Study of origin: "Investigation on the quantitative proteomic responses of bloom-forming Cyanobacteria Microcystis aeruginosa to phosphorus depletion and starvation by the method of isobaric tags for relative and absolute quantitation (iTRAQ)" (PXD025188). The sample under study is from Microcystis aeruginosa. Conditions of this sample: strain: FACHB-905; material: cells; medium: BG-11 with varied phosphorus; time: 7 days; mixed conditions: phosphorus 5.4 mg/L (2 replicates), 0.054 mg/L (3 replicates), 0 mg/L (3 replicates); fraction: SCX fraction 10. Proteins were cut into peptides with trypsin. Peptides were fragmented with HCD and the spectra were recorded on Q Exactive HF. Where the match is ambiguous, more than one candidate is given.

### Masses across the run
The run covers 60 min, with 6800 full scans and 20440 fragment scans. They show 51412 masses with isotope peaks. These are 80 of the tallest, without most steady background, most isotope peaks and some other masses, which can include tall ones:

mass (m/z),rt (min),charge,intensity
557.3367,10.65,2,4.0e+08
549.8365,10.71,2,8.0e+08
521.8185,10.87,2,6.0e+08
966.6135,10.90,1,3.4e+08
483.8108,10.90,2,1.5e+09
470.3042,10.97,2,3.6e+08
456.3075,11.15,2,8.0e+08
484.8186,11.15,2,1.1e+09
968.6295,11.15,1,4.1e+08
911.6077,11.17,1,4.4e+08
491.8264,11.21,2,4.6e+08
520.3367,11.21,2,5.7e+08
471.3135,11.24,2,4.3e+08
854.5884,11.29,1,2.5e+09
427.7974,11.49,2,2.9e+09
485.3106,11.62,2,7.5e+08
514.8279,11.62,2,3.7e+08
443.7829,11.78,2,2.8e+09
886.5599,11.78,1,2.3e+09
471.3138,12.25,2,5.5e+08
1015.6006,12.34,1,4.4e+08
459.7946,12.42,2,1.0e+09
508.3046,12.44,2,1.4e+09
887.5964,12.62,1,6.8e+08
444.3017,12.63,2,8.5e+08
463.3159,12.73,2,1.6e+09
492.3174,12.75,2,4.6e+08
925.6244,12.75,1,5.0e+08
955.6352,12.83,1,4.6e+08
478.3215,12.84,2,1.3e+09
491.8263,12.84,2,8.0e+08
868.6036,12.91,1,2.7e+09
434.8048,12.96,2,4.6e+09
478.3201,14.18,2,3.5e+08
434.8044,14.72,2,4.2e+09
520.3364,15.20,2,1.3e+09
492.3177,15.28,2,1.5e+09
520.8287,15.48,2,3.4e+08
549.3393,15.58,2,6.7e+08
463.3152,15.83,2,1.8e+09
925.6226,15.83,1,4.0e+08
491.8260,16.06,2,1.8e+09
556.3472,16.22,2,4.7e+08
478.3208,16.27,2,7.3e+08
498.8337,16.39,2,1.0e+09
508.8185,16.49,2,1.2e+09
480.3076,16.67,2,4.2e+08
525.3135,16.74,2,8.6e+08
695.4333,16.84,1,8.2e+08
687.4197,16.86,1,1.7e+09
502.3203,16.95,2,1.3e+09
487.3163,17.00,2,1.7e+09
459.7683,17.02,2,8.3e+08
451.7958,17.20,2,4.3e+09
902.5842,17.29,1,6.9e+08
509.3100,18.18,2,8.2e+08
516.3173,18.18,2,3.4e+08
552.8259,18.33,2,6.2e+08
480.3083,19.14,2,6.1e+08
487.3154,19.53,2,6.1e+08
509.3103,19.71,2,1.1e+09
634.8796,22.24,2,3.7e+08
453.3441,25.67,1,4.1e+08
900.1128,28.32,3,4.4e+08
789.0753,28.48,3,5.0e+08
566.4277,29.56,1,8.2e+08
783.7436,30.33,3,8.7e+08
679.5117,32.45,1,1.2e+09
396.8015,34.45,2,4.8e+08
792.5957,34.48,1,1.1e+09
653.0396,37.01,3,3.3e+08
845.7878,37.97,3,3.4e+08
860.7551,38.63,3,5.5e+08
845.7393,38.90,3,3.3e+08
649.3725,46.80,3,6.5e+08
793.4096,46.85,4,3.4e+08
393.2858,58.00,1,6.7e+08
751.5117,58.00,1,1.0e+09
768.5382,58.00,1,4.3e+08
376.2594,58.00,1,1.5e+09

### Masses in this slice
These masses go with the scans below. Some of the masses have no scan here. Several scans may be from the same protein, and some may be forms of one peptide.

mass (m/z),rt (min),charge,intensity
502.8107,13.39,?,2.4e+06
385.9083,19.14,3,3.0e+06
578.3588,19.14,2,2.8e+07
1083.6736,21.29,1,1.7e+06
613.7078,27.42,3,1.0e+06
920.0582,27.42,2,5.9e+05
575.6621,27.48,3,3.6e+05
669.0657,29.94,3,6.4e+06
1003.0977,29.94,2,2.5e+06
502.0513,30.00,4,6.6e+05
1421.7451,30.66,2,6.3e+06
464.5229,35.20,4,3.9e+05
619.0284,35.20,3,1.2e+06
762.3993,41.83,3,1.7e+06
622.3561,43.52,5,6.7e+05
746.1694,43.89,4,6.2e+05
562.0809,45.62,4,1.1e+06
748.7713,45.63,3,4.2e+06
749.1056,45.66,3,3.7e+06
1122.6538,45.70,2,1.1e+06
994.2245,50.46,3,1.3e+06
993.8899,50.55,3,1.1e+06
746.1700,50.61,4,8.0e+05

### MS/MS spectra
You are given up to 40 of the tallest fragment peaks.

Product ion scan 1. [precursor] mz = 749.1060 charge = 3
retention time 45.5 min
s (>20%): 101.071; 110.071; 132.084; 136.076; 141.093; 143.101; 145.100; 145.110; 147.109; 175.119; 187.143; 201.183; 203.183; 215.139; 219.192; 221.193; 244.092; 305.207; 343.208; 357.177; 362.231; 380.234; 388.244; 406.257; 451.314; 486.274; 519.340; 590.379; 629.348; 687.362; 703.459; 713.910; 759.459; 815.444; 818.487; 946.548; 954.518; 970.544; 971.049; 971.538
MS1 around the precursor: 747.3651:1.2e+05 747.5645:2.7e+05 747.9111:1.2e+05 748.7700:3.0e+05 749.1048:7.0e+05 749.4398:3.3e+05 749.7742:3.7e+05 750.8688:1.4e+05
Annotated peaks: 101.071 is imm Q, 175.119 is y1, 187.143 is int LT-CO, 215.139 is int LT, 244.092 is int DQ, 343.208 is y3, 357.177 is int LDQ, 380.234 is y6++, 406.257 is b1, 486.274 is y8++, 519.340 is b2, 590.379 is b3, 629.348 is y5-NH3, 703.459 is b4, 713.910 is y12++, 759.459 is y6, 818.487 is b5, 946.548 is b6, 954.518 is y8-NH3, 971.538 is y8
Likeliest peptide: [+304.2054]-TIALDQLLTPDIFRPAR picked at isotope +1 - near certain
From: Radical SAM core domain-containing protein (MAE_04140, B0JN72)

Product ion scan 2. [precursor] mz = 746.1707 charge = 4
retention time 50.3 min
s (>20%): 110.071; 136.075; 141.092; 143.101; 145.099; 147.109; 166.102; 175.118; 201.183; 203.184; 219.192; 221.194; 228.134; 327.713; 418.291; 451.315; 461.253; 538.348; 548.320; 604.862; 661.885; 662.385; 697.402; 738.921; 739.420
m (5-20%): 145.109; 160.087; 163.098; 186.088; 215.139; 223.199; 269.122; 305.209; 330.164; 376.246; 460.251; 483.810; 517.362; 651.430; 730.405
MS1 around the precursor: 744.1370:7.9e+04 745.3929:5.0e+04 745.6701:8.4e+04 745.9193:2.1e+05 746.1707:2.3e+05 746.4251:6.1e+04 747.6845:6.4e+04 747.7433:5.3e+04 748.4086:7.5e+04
Annotated peaks: 110.071 is imm H, 136.075 is imm Y, 186.088 is int NA, 215.139 is int TL, 228.134 is int IN, 305.209 is intact tag, 327.713 is b3++, 330.164 is int LTN[+0.9840], 418.291 is b1, 451.315 is y1, 517.362 is b2, 538.348 is y2, 548.320 is b7++, 604.862 is b8++, 651.430 is y3, 661.885 is b9++, 662.385 is b9++ iso1, 697.402 is b10++, 738.921 is b11-H2O++, 739.420 is b11-NH3++
Likeliest peptide: [+304.2054]-LVHLAQEINATLLTN[+0.9840]DYNLSK[+304.2054] picked at isotope +2 - toss-up; or [+304.2054]-LVHLAQEINATLLTNDYN[+0.9840]LSK[+304.2054] picked at isotope +2 - long shot; or [+304.2054]-LVHLAQEINATLLTNDYNLSK[+304.2054] picked at isotope +3 - long shot
The 1 Da shift has two readings: isotope or deamidation.
From: PIN domain-containing protein (ycf81, B0JFX6)

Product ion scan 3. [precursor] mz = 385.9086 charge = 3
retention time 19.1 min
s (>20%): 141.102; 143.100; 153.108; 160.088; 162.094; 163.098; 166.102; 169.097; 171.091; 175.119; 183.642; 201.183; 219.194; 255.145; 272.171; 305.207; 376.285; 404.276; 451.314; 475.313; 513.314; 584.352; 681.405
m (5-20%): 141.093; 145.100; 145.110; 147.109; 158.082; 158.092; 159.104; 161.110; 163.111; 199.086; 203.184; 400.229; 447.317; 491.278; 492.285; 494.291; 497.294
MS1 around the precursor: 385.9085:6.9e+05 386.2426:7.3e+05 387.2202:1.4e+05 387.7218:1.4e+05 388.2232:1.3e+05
Annotated peaks: 158.092 is y1-NH3, 175.119 is y1, 255.145 is y2-NH3, 272.171 is y2, 376.285 is a1, 400.229 is y3, 475.313 is b2, 513.314 is y4, 584.352 is y5, 681.405 is y6
Likeliest peptide: [+304.2054]-VAPAIQPR - near certain
From: Photosystem I P700 chlorophyll a apoprotein A1 (psaA, B0JUY0)

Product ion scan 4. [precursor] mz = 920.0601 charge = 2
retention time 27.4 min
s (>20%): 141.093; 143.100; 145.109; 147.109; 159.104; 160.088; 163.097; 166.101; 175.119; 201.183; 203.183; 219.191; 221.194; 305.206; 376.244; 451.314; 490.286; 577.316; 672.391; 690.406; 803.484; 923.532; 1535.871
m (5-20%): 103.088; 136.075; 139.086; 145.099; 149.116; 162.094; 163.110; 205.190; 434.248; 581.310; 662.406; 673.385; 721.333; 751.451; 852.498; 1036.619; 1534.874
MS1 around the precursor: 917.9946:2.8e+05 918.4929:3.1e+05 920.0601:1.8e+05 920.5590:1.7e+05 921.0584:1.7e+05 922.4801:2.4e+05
Annotated peaks: 305.206 is intact tag, 376.244 is b1, 451.314 is y1, 490.286 is b2, 577.316 is b3, 662.406 is a4, 672.391 is b4-H2O, 690.406 is b4, 751.451 is y5, 803.484 is b5, 852.498 is y6, 923.532 is y7, 1036.619 is y8
Likeliest peptide: [+304.2054]-ANSIIIATGATAK[+304.2054] - near certain
From: Thioredoxin reductase (MAE_52800, B0JY64)

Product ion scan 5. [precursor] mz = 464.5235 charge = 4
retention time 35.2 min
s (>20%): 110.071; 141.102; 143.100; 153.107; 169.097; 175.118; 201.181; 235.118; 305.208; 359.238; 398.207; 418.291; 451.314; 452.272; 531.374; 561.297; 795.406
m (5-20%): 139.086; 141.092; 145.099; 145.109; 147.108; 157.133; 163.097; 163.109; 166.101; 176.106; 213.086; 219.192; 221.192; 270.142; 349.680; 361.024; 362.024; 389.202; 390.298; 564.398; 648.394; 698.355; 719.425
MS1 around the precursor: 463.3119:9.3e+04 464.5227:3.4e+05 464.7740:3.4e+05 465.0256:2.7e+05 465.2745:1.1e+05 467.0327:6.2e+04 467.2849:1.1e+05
Annotated peaks: 110.071 is imm H, 175.118 is y1, 270.142 is int TPA, 349.680 is y6++, 359.238 is y3, 389.202 is y7-H2O++, 390.298 is a1, 398.207 is y7++, 418.291 is b1, 531.374 is b2, 561.297 is y5, 698.355 is y6, 795.406 is y7
Likeliest peptide: [+304.2054]-LLFTPAIPHSDALR - near certain
From: Radical SAM core domain-containing protein (MAE_24200, B0JH90)

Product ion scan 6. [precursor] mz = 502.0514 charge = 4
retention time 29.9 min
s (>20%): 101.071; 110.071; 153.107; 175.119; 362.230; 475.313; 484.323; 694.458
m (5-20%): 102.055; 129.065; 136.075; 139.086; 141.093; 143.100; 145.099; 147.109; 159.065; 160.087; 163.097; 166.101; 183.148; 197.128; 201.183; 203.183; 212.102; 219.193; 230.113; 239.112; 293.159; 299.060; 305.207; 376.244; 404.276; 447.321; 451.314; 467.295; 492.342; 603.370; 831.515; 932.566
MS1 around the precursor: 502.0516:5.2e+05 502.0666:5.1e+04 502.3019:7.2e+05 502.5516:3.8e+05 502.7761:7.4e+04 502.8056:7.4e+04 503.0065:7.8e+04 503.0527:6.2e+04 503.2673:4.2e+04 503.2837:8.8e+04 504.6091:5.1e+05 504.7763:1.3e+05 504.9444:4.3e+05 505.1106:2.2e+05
Annotated peaks: 101.071 is imm Q, 110.071 is imm H, 175.119 is y1, 197.128 is int PV, 212.102 is int QT-H2O, 230.113 is int QT, 239.112 is int TH, 362.230 is b1, 447.321 is a2, 467.295 is y4-NH3, 475.313 is b2, 484.323 is y4, 603.370 is b3, 694.458 is y6, 831.515 is y7, 932.566 is y8
Likeliest peptide: [+304.2054]-GLQTQQLTHPLPVLR - near certain
From: Putative peptidase (MAE_33870, B0JMC4)

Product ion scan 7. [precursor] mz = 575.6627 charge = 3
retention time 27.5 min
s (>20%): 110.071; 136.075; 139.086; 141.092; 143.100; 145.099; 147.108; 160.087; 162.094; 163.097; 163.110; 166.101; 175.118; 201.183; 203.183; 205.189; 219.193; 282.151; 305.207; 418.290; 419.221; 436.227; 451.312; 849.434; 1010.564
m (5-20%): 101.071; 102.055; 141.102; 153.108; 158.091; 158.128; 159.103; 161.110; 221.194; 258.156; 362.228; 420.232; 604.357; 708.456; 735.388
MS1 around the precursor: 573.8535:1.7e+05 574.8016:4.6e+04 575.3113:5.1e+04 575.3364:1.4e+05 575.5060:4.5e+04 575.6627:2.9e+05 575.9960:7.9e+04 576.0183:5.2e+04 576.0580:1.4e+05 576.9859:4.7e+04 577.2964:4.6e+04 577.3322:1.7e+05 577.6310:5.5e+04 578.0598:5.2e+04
Annotated peaks: 102.055 is imm E, 305.207 is intact tag, 418.290 is b1, 451.312 is y1, 604.357 is b3, 708.456 is y4, 735.388 is b4, 849.434 is b5
Likeliest peptide: [+304.2054]-LEGMNPAASVK[+304.2054] - near certain
From: Cysteine synthase (cysK, B0JJZ9)

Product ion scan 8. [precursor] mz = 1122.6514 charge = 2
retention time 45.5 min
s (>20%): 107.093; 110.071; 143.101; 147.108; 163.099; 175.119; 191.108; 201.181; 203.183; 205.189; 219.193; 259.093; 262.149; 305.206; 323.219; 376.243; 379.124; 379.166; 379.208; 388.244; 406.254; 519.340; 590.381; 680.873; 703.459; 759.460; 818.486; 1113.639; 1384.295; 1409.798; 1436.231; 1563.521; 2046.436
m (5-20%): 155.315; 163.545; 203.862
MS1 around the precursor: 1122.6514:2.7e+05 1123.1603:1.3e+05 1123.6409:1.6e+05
Annotated peaks: 175.119 is y1, 406.254 is b1, 519.340 is b2, 590.381 is b3, 703.459 is b4, 759.460 is y6, 818.486 is b5, 1113.639 is precursor-H2O++, 1409.798 is y12-NH3
Likeliest peptide: [+304.2054]-TIALDQLLTPDIFRPAR - very likely
From: Radical SAM core domain-containing protein (MAE_04140, B0JN72)

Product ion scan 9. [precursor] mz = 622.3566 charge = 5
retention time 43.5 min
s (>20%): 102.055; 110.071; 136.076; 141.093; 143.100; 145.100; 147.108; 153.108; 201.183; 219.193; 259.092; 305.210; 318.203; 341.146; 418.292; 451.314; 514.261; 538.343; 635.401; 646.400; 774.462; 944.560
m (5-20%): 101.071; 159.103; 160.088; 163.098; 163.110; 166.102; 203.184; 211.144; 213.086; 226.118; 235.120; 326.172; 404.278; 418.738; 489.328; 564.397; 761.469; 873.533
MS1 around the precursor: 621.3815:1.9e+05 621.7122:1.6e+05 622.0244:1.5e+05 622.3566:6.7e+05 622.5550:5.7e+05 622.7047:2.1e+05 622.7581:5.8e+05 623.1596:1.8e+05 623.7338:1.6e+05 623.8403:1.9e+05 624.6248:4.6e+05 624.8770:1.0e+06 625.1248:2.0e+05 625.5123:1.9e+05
Annotated peaks: 101.071 is imm Q, 102.055 is imm E, 110.071 is imm H, 211.144 is int IP, 226.118 is int PQ, 305.210 is intact tag, 318.203 is y3++, 418.292 is b1, 451.314 is y1, 538.343 is y2, 635.401 is y3, 646.400 is b3, 774.462 is b5, 873.533 is b6, 944.560 is b7
Likeliest peptide: [+304.2054]-LLDAGVAPQDIPLPHEFILEPSK[+304.2054] - very likely
From: Photosystem I P700 chlorophyll a apoprotein A1 (psaA, B0JUY0)

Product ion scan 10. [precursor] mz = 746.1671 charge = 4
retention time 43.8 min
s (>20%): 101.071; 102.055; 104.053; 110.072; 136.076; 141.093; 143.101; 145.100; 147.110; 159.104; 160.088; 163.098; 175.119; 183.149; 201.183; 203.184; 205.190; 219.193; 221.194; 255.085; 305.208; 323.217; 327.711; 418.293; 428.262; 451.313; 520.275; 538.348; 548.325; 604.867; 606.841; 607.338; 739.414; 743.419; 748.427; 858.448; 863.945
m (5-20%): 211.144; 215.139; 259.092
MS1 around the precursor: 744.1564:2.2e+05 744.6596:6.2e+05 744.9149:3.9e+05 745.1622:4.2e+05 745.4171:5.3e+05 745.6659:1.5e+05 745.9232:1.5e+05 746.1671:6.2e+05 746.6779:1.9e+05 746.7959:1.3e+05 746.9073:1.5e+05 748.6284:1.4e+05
Annotated peaks: 101.071 is imm Q, 102.055 is imm E, 110.072 is imm H, 136.076 is imm Y, 327.711 is b3++, 418.293 is b1, 451.313 is y1, 538.348 is y2, 548.325 is b7++, 604.867 is b8++, 739.414 is b11-H2O++, 748.427 is b11++
Likeliest peptide: [+304.2054]-LVHLAQEIN[+0.9840]ATLLTNDYNLSK[+304.2054] picked at isotope +2 - toss-up; or [+304.2054]-LVHLAQEINATLLTN[+0.9840]DYNLSK[+304.2054] picked at isotope +2 - long shot
From: PIN domain-containing protein (ycf81, B0JFX6), if the peptide is right

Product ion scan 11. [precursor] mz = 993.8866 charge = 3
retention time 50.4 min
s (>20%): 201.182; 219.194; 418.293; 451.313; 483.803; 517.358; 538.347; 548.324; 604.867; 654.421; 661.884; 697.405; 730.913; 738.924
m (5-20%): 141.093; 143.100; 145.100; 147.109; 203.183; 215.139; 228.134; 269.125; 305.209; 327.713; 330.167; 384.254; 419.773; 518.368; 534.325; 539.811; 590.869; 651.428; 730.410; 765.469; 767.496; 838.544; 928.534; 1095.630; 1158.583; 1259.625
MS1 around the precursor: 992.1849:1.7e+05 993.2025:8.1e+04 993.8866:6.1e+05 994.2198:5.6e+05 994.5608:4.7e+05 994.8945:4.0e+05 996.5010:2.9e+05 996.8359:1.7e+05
Annotated peaks: 215.139 is int TL, 228.134 is int IN, 305.209 is intact tag, 327.713 is b3++, 384.254 is b4++, 418.293 is b1, 419.773 is b5++, 451.313 is y1, 483.803 is b6++, 517.358 is b2, 538.347 is y2, 539.811 is b7-NH3++, 548.324 is b7++, 604.867 is b8++, 651.428 is y3, 654.421 is b3, 661.884 is b9++, 697.405 is b10++, 738.924 is b11-H2O++, 765.469 is y4, 767.496 is b4, 838.544 is b5, 928.534 is y5, 1095.630 is b7, 1158.583 is y7, 1259.625 is y8
Likeliest peptide: [+304.2054]-LVHLAQEINATLLTN[+0.9840]DYNLSK[+304.2054] - very likely
From: PIN domain-containing protein (ycf81, B0JFX6)

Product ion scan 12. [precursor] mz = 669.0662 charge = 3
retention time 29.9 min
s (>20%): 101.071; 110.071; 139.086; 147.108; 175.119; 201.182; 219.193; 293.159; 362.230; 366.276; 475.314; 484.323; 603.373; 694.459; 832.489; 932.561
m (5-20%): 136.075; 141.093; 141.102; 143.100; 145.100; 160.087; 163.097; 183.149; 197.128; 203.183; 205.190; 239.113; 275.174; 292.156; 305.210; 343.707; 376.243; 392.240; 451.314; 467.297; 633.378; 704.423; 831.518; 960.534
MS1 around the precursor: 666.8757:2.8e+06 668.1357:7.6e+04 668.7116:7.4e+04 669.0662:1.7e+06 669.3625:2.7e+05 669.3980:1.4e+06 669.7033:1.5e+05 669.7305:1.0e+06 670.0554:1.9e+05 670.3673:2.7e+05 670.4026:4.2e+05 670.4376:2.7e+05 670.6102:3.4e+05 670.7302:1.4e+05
Same neutral mass as scan 6, at another charge and at about the same time. The peaks in common include scan 6's b1, b2, b3, y1, y4, y6, y7 and y8.
Annotated peaks: 101.071 is imm Q, 110.071 is imm H, 175.119 is y1, 197.128 is int PV, 239.113 is int TH, 305.210 is intact tag, 362.230 is b1, 467.297 is y4-NH3, 475.314 is b2, 484.323 is y4, 603.373 is b3, 694.459 is y6, 704.423 is b4, 831.518 is y7, 832.489 is b5, 932.561 is y8, 960.534 is b6
Likeliest peptide: [+304.2054]-GLQTQQLTHPLPVLR - near certain
From: Putative peptidase (MAE_33870, B0JMC4)

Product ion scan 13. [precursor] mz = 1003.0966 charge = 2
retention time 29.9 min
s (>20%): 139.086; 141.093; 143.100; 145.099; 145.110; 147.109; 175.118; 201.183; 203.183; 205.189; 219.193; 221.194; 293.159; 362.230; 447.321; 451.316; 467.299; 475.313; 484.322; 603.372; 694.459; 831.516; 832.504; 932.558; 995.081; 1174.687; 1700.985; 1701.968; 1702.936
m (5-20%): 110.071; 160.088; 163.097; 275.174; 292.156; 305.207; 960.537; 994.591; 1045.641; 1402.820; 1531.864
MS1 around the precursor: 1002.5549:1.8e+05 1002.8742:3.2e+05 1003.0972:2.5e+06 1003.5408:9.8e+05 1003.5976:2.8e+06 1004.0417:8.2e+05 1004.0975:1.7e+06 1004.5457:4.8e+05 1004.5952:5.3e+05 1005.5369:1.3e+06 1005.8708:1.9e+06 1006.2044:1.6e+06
The same neutral mass as scan 12, at another charge and at about the same time. Shared peaks include that scan's b2, b3, b6, y1, y4, y6, y7 and y8.
Annotated peaks: 110.071 is imm H, 175.118 is y1, 362.230 is b1, 447.321 is a2, 467.299 is y4-NH3, 475.313 is b2, 484.322 is y4, 603.372 is b3, 694.459 is y6, 831.516 is y7, 932.558 is y8, 960.537 is b6, 994.591 is precursor-NH3++, 1045.641 is y9, 1174.687 is b8, 1402.820 is y12, 1700.985 is b13-NH3
Likeliest peptide: [+304.2054]-GLQTQQLTHPLPVLR - near certain
From: Putative peptidase (MAE_33870, B0JMC4)

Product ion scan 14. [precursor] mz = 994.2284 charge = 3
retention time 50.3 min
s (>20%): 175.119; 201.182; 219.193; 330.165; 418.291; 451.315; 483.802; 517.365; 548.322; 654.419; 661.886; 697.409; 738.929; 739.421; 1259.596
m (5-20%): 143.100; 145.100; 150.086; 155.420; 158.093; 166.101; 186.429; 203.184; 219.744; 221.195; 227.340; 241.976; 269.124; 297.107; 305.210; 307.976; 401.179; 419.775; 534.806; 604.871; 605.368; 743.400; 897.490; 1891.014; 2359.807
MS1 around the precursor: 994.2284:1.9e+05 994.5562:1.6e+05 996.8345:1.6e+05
Annotated peaks: 305.210 is intact tag, 418.291 is b1, 419.775 is b5++, 451.315 is y1, 483.802 is b6++, 517.365 is b2, 548.322 is b7++, 604.871 is b8++, 605.368 is b8++ iso1, 654.419 is b3, 661.886 is b9++, 697.409 is b10++, 738.929 is b11-H2O++, 739.421 is b11-NH3++
Likeliest peptide: [+304.2054]-LVHLAQEINATLLTNDYNLSK[+304.2054] picked at isotope +2 - likely; or [+304.2054]-LVHLAQEINATLLTNDYN[+0.9840]LSK[+304.2054] picked at isotope +1 - long shot; or [+304.2054]-LVHLAQEINATLLTN[+0.9840]DYNLSK[+304.2054] picked at isotope +1 - long shot
The 1 Da shift has two readings: isotope or deamidation.
From: PIN domain-containing protein (ycf81, B0JFX6)

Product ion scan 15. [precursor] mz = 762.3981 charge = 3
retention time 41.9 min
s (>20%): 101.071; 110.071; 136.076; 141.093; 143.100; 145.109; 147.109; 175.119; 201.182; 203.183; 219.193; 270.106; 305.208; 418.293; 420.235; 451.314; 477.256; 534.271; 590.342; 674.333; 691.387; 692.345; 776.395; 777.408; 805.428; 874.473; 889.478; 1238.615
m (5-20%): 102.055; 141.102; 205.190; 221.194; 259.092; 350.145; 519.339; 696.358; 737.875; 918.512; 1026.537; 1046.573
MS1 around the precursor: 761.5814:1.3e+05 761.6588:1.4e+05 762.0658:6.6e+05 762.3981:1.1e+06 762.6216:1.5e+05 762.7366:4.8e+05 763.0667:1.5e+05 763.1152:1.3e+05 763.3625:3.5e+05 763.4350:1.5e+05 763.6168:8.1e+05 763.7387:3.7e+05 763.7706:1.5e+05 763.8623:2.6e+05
Annotated peaks: 101.071 is imm Q, 102.055 is imm E, 110.071 is imm H, 175.119 is y1, 350.145 is int PDH, 674.333 is b4-H2O, 692.345 is b4, 776.395 is y6, 805.428 is b5, 889.478 is y7, 918.512 is b6, 1026.537 is y8, 1046.573 is b7, 1238.615 is y10
Likeliest peptide: [+304.2054]-NDGTLLQPDHLVEMLER picked at isotope +1 - near certain
From: Radical SAM core domain-containing protein (MAE_04140, B0JN72)

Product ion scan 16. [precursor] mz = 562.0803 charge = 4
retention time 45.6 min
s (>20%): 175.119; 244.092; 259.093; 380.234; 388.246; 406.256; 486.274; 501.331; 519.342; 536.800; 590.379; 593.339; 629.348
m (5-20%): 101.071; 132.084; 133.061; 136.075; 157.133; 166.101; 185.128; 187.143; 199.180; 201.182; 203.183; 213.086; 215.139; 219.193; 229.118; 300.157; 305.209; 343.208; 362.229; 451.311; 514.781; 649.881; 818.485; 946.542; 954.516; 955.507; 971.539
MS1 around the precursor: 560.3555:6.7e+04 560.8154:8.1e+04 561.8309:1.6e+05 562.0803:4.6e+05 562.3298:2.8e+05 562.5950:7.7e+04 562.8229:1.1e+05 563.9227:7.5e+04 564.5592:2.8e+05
Annotated peaks: 101.071 is imm Q, 157.133 is int IA-CO, 175.119 is y1, 185.128 is int IA, 187.143 is int LT-CO, 213.086 is int PD, 215.139 is int LT, 229.118 is int LD, 244.092 is int DQ, 300.157 is int ALD, 305.209 is intact tag, 343.208 is y3, 380.234 is y6++, 406.256 is b1, 486.274 is y8++, 501.331 is b2-H2O, 519.342 is b2, 536.800 is y9++, 590.379 is b3, 593.339 is y10++, 629.348 is y5-NH3, 649.881 is y11++, 818.485 is b5, 946.542 is b6, 954.516 is y8-NH3, 971.539 is y8
Likeliest peptide: [+304.2054]-TIALDQLLTPDIFRPAR picked at isotope +1 - near certain
From: Radical SAM core domain-containing protein (MAE_04140, B0JN72)

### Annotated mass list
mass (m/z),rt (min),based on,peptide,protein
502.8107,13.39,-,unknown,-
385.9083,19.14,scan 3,[+304.2054]-VAPAIQPR,psaA
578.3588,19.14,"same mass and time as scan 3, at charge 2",[+304.2054]-VAPAIQPR,psaA
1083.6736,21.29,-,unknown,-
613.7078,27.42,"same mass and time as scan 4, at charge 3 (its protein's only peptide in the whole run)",[+304.2054]-ANSIIIATGATAK[+304.2054],Thioredoxin reductase (B0JY64) (rests on one peptide)
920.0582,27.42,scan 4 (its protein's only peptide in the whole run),[+304.2054]-ANSIIIATGATAK[+304.2054],Thioredoxin reductase (B0JY64) (rests on one peptide)
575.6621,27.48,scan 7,[+304.2054]-LEGMNPAASVK[+304.2054],cysK
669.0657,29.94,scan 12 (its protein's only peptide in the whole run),[+304.2054]-GLQTQQLTHPLPVLR,Putative peptidase (B0JMC4) (rests on one peptide)
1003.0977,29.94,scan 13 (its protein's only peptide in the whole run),[+304.2054]-GLQTQQLTHPLPVLR,Putative peptidase (B0JMC4) (rests on one peptide)
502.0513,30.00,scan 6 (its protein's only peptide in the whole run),[+304.2054]-GLQTQQLTHPLPVLR,Putative peptidase (B0JMC4) (rests on one peptide)
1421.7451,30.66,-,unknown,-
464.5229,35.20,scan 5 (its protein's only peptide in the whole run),[+304.2054]-LLFTPAIPHSDALR,Radical SAM core domain-containing protein (B0JH90) (rests on one peptide)
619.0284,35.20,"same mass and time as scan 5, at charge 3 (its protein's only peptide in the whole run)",[+304.2054]-LLFTPAIPHSDALR,Radical SAM core domain-containing protein (B0JH90) (rests on one peptide)
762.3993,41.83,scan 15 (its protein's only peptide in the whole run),[+304.2054]-NDGTLLQPDHLVEMLER picked at isotope +1,Radical SAM core domain-containing protein (B0JN72) (rests on one peptide)
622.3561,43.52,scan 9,[+304.2054]-LLDAGVAPQDIPLPHEFILEPSK[+304.2054],psaA
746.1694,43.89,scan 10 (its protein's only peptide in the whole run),[+304.2054]-LVHLAQEIN[+0.9840]ATLLTNDYNLSK[+304.2054] picked at isotope +2 (only a guess),"ycf81, if the peptide is right (rests on one peptide)"
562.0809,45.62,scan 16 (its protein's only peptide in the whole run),[+304.2054]-TIALDQLLTPDIFRPAR picked at isotope +1,Radical SAM core domain-containing protein (B0JN72) (rests on one peptide)
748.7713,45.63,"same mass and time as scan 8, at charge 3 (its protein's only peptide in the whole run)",[+304.2054]-TIALDQLLTPDIFRPAR,Radical SAM core domain-containing protein (B0JN72) (rests on one peptide)
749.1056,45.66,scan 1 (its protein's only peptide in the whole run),[+304.2054]-TIALDQLLTPDIFRPAR picked at isotope +1,Radical SAM core domain-containing protein (B0JN72) (rests on one peptide)
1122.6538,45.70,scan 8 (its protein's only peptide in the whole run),[+304.2054]-TIALDQLLTPDIFRPAR,Radical SAM core domain-containing protein (B0JN72) (rests on one peptide)
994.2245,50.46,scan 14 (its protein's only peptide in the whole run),[+304.2054]-LVHLAQEINATLLTNDYNLSK[+304.2054] picked at isotope +2 (uncertain),ycf81 (rests on one peptide)
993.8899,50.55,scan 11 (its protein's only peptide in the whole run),[+304.2054]-LVHLAQEINATLLTN[+0.9840]DYNLSK[+304.2054],ycf81 (rests on one peptide)
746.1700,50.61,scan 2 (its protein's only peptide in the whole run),[+304.2054]-LVHLAQEINATLLTN[+0.9840]DYNLSK[+304.2054] picked at isotope +2 (uncertain),ycf81 (rests on one peptide)

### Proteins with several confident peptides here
- Scans 1, 8, 15 and 16: 2 peptides of Radical SAM core domain-containing protein (MAE_04140, B0JN72). These scans cover residues 2-18 and 820-836 of its 856 residues.
- Scans 3 and 9: 2 peptides of Photosystem I P700 chlorophyll a apoprotein A1 (psaA, B0JUY0). These scans cover residues 224-246 and 707-714 of its 749 residues.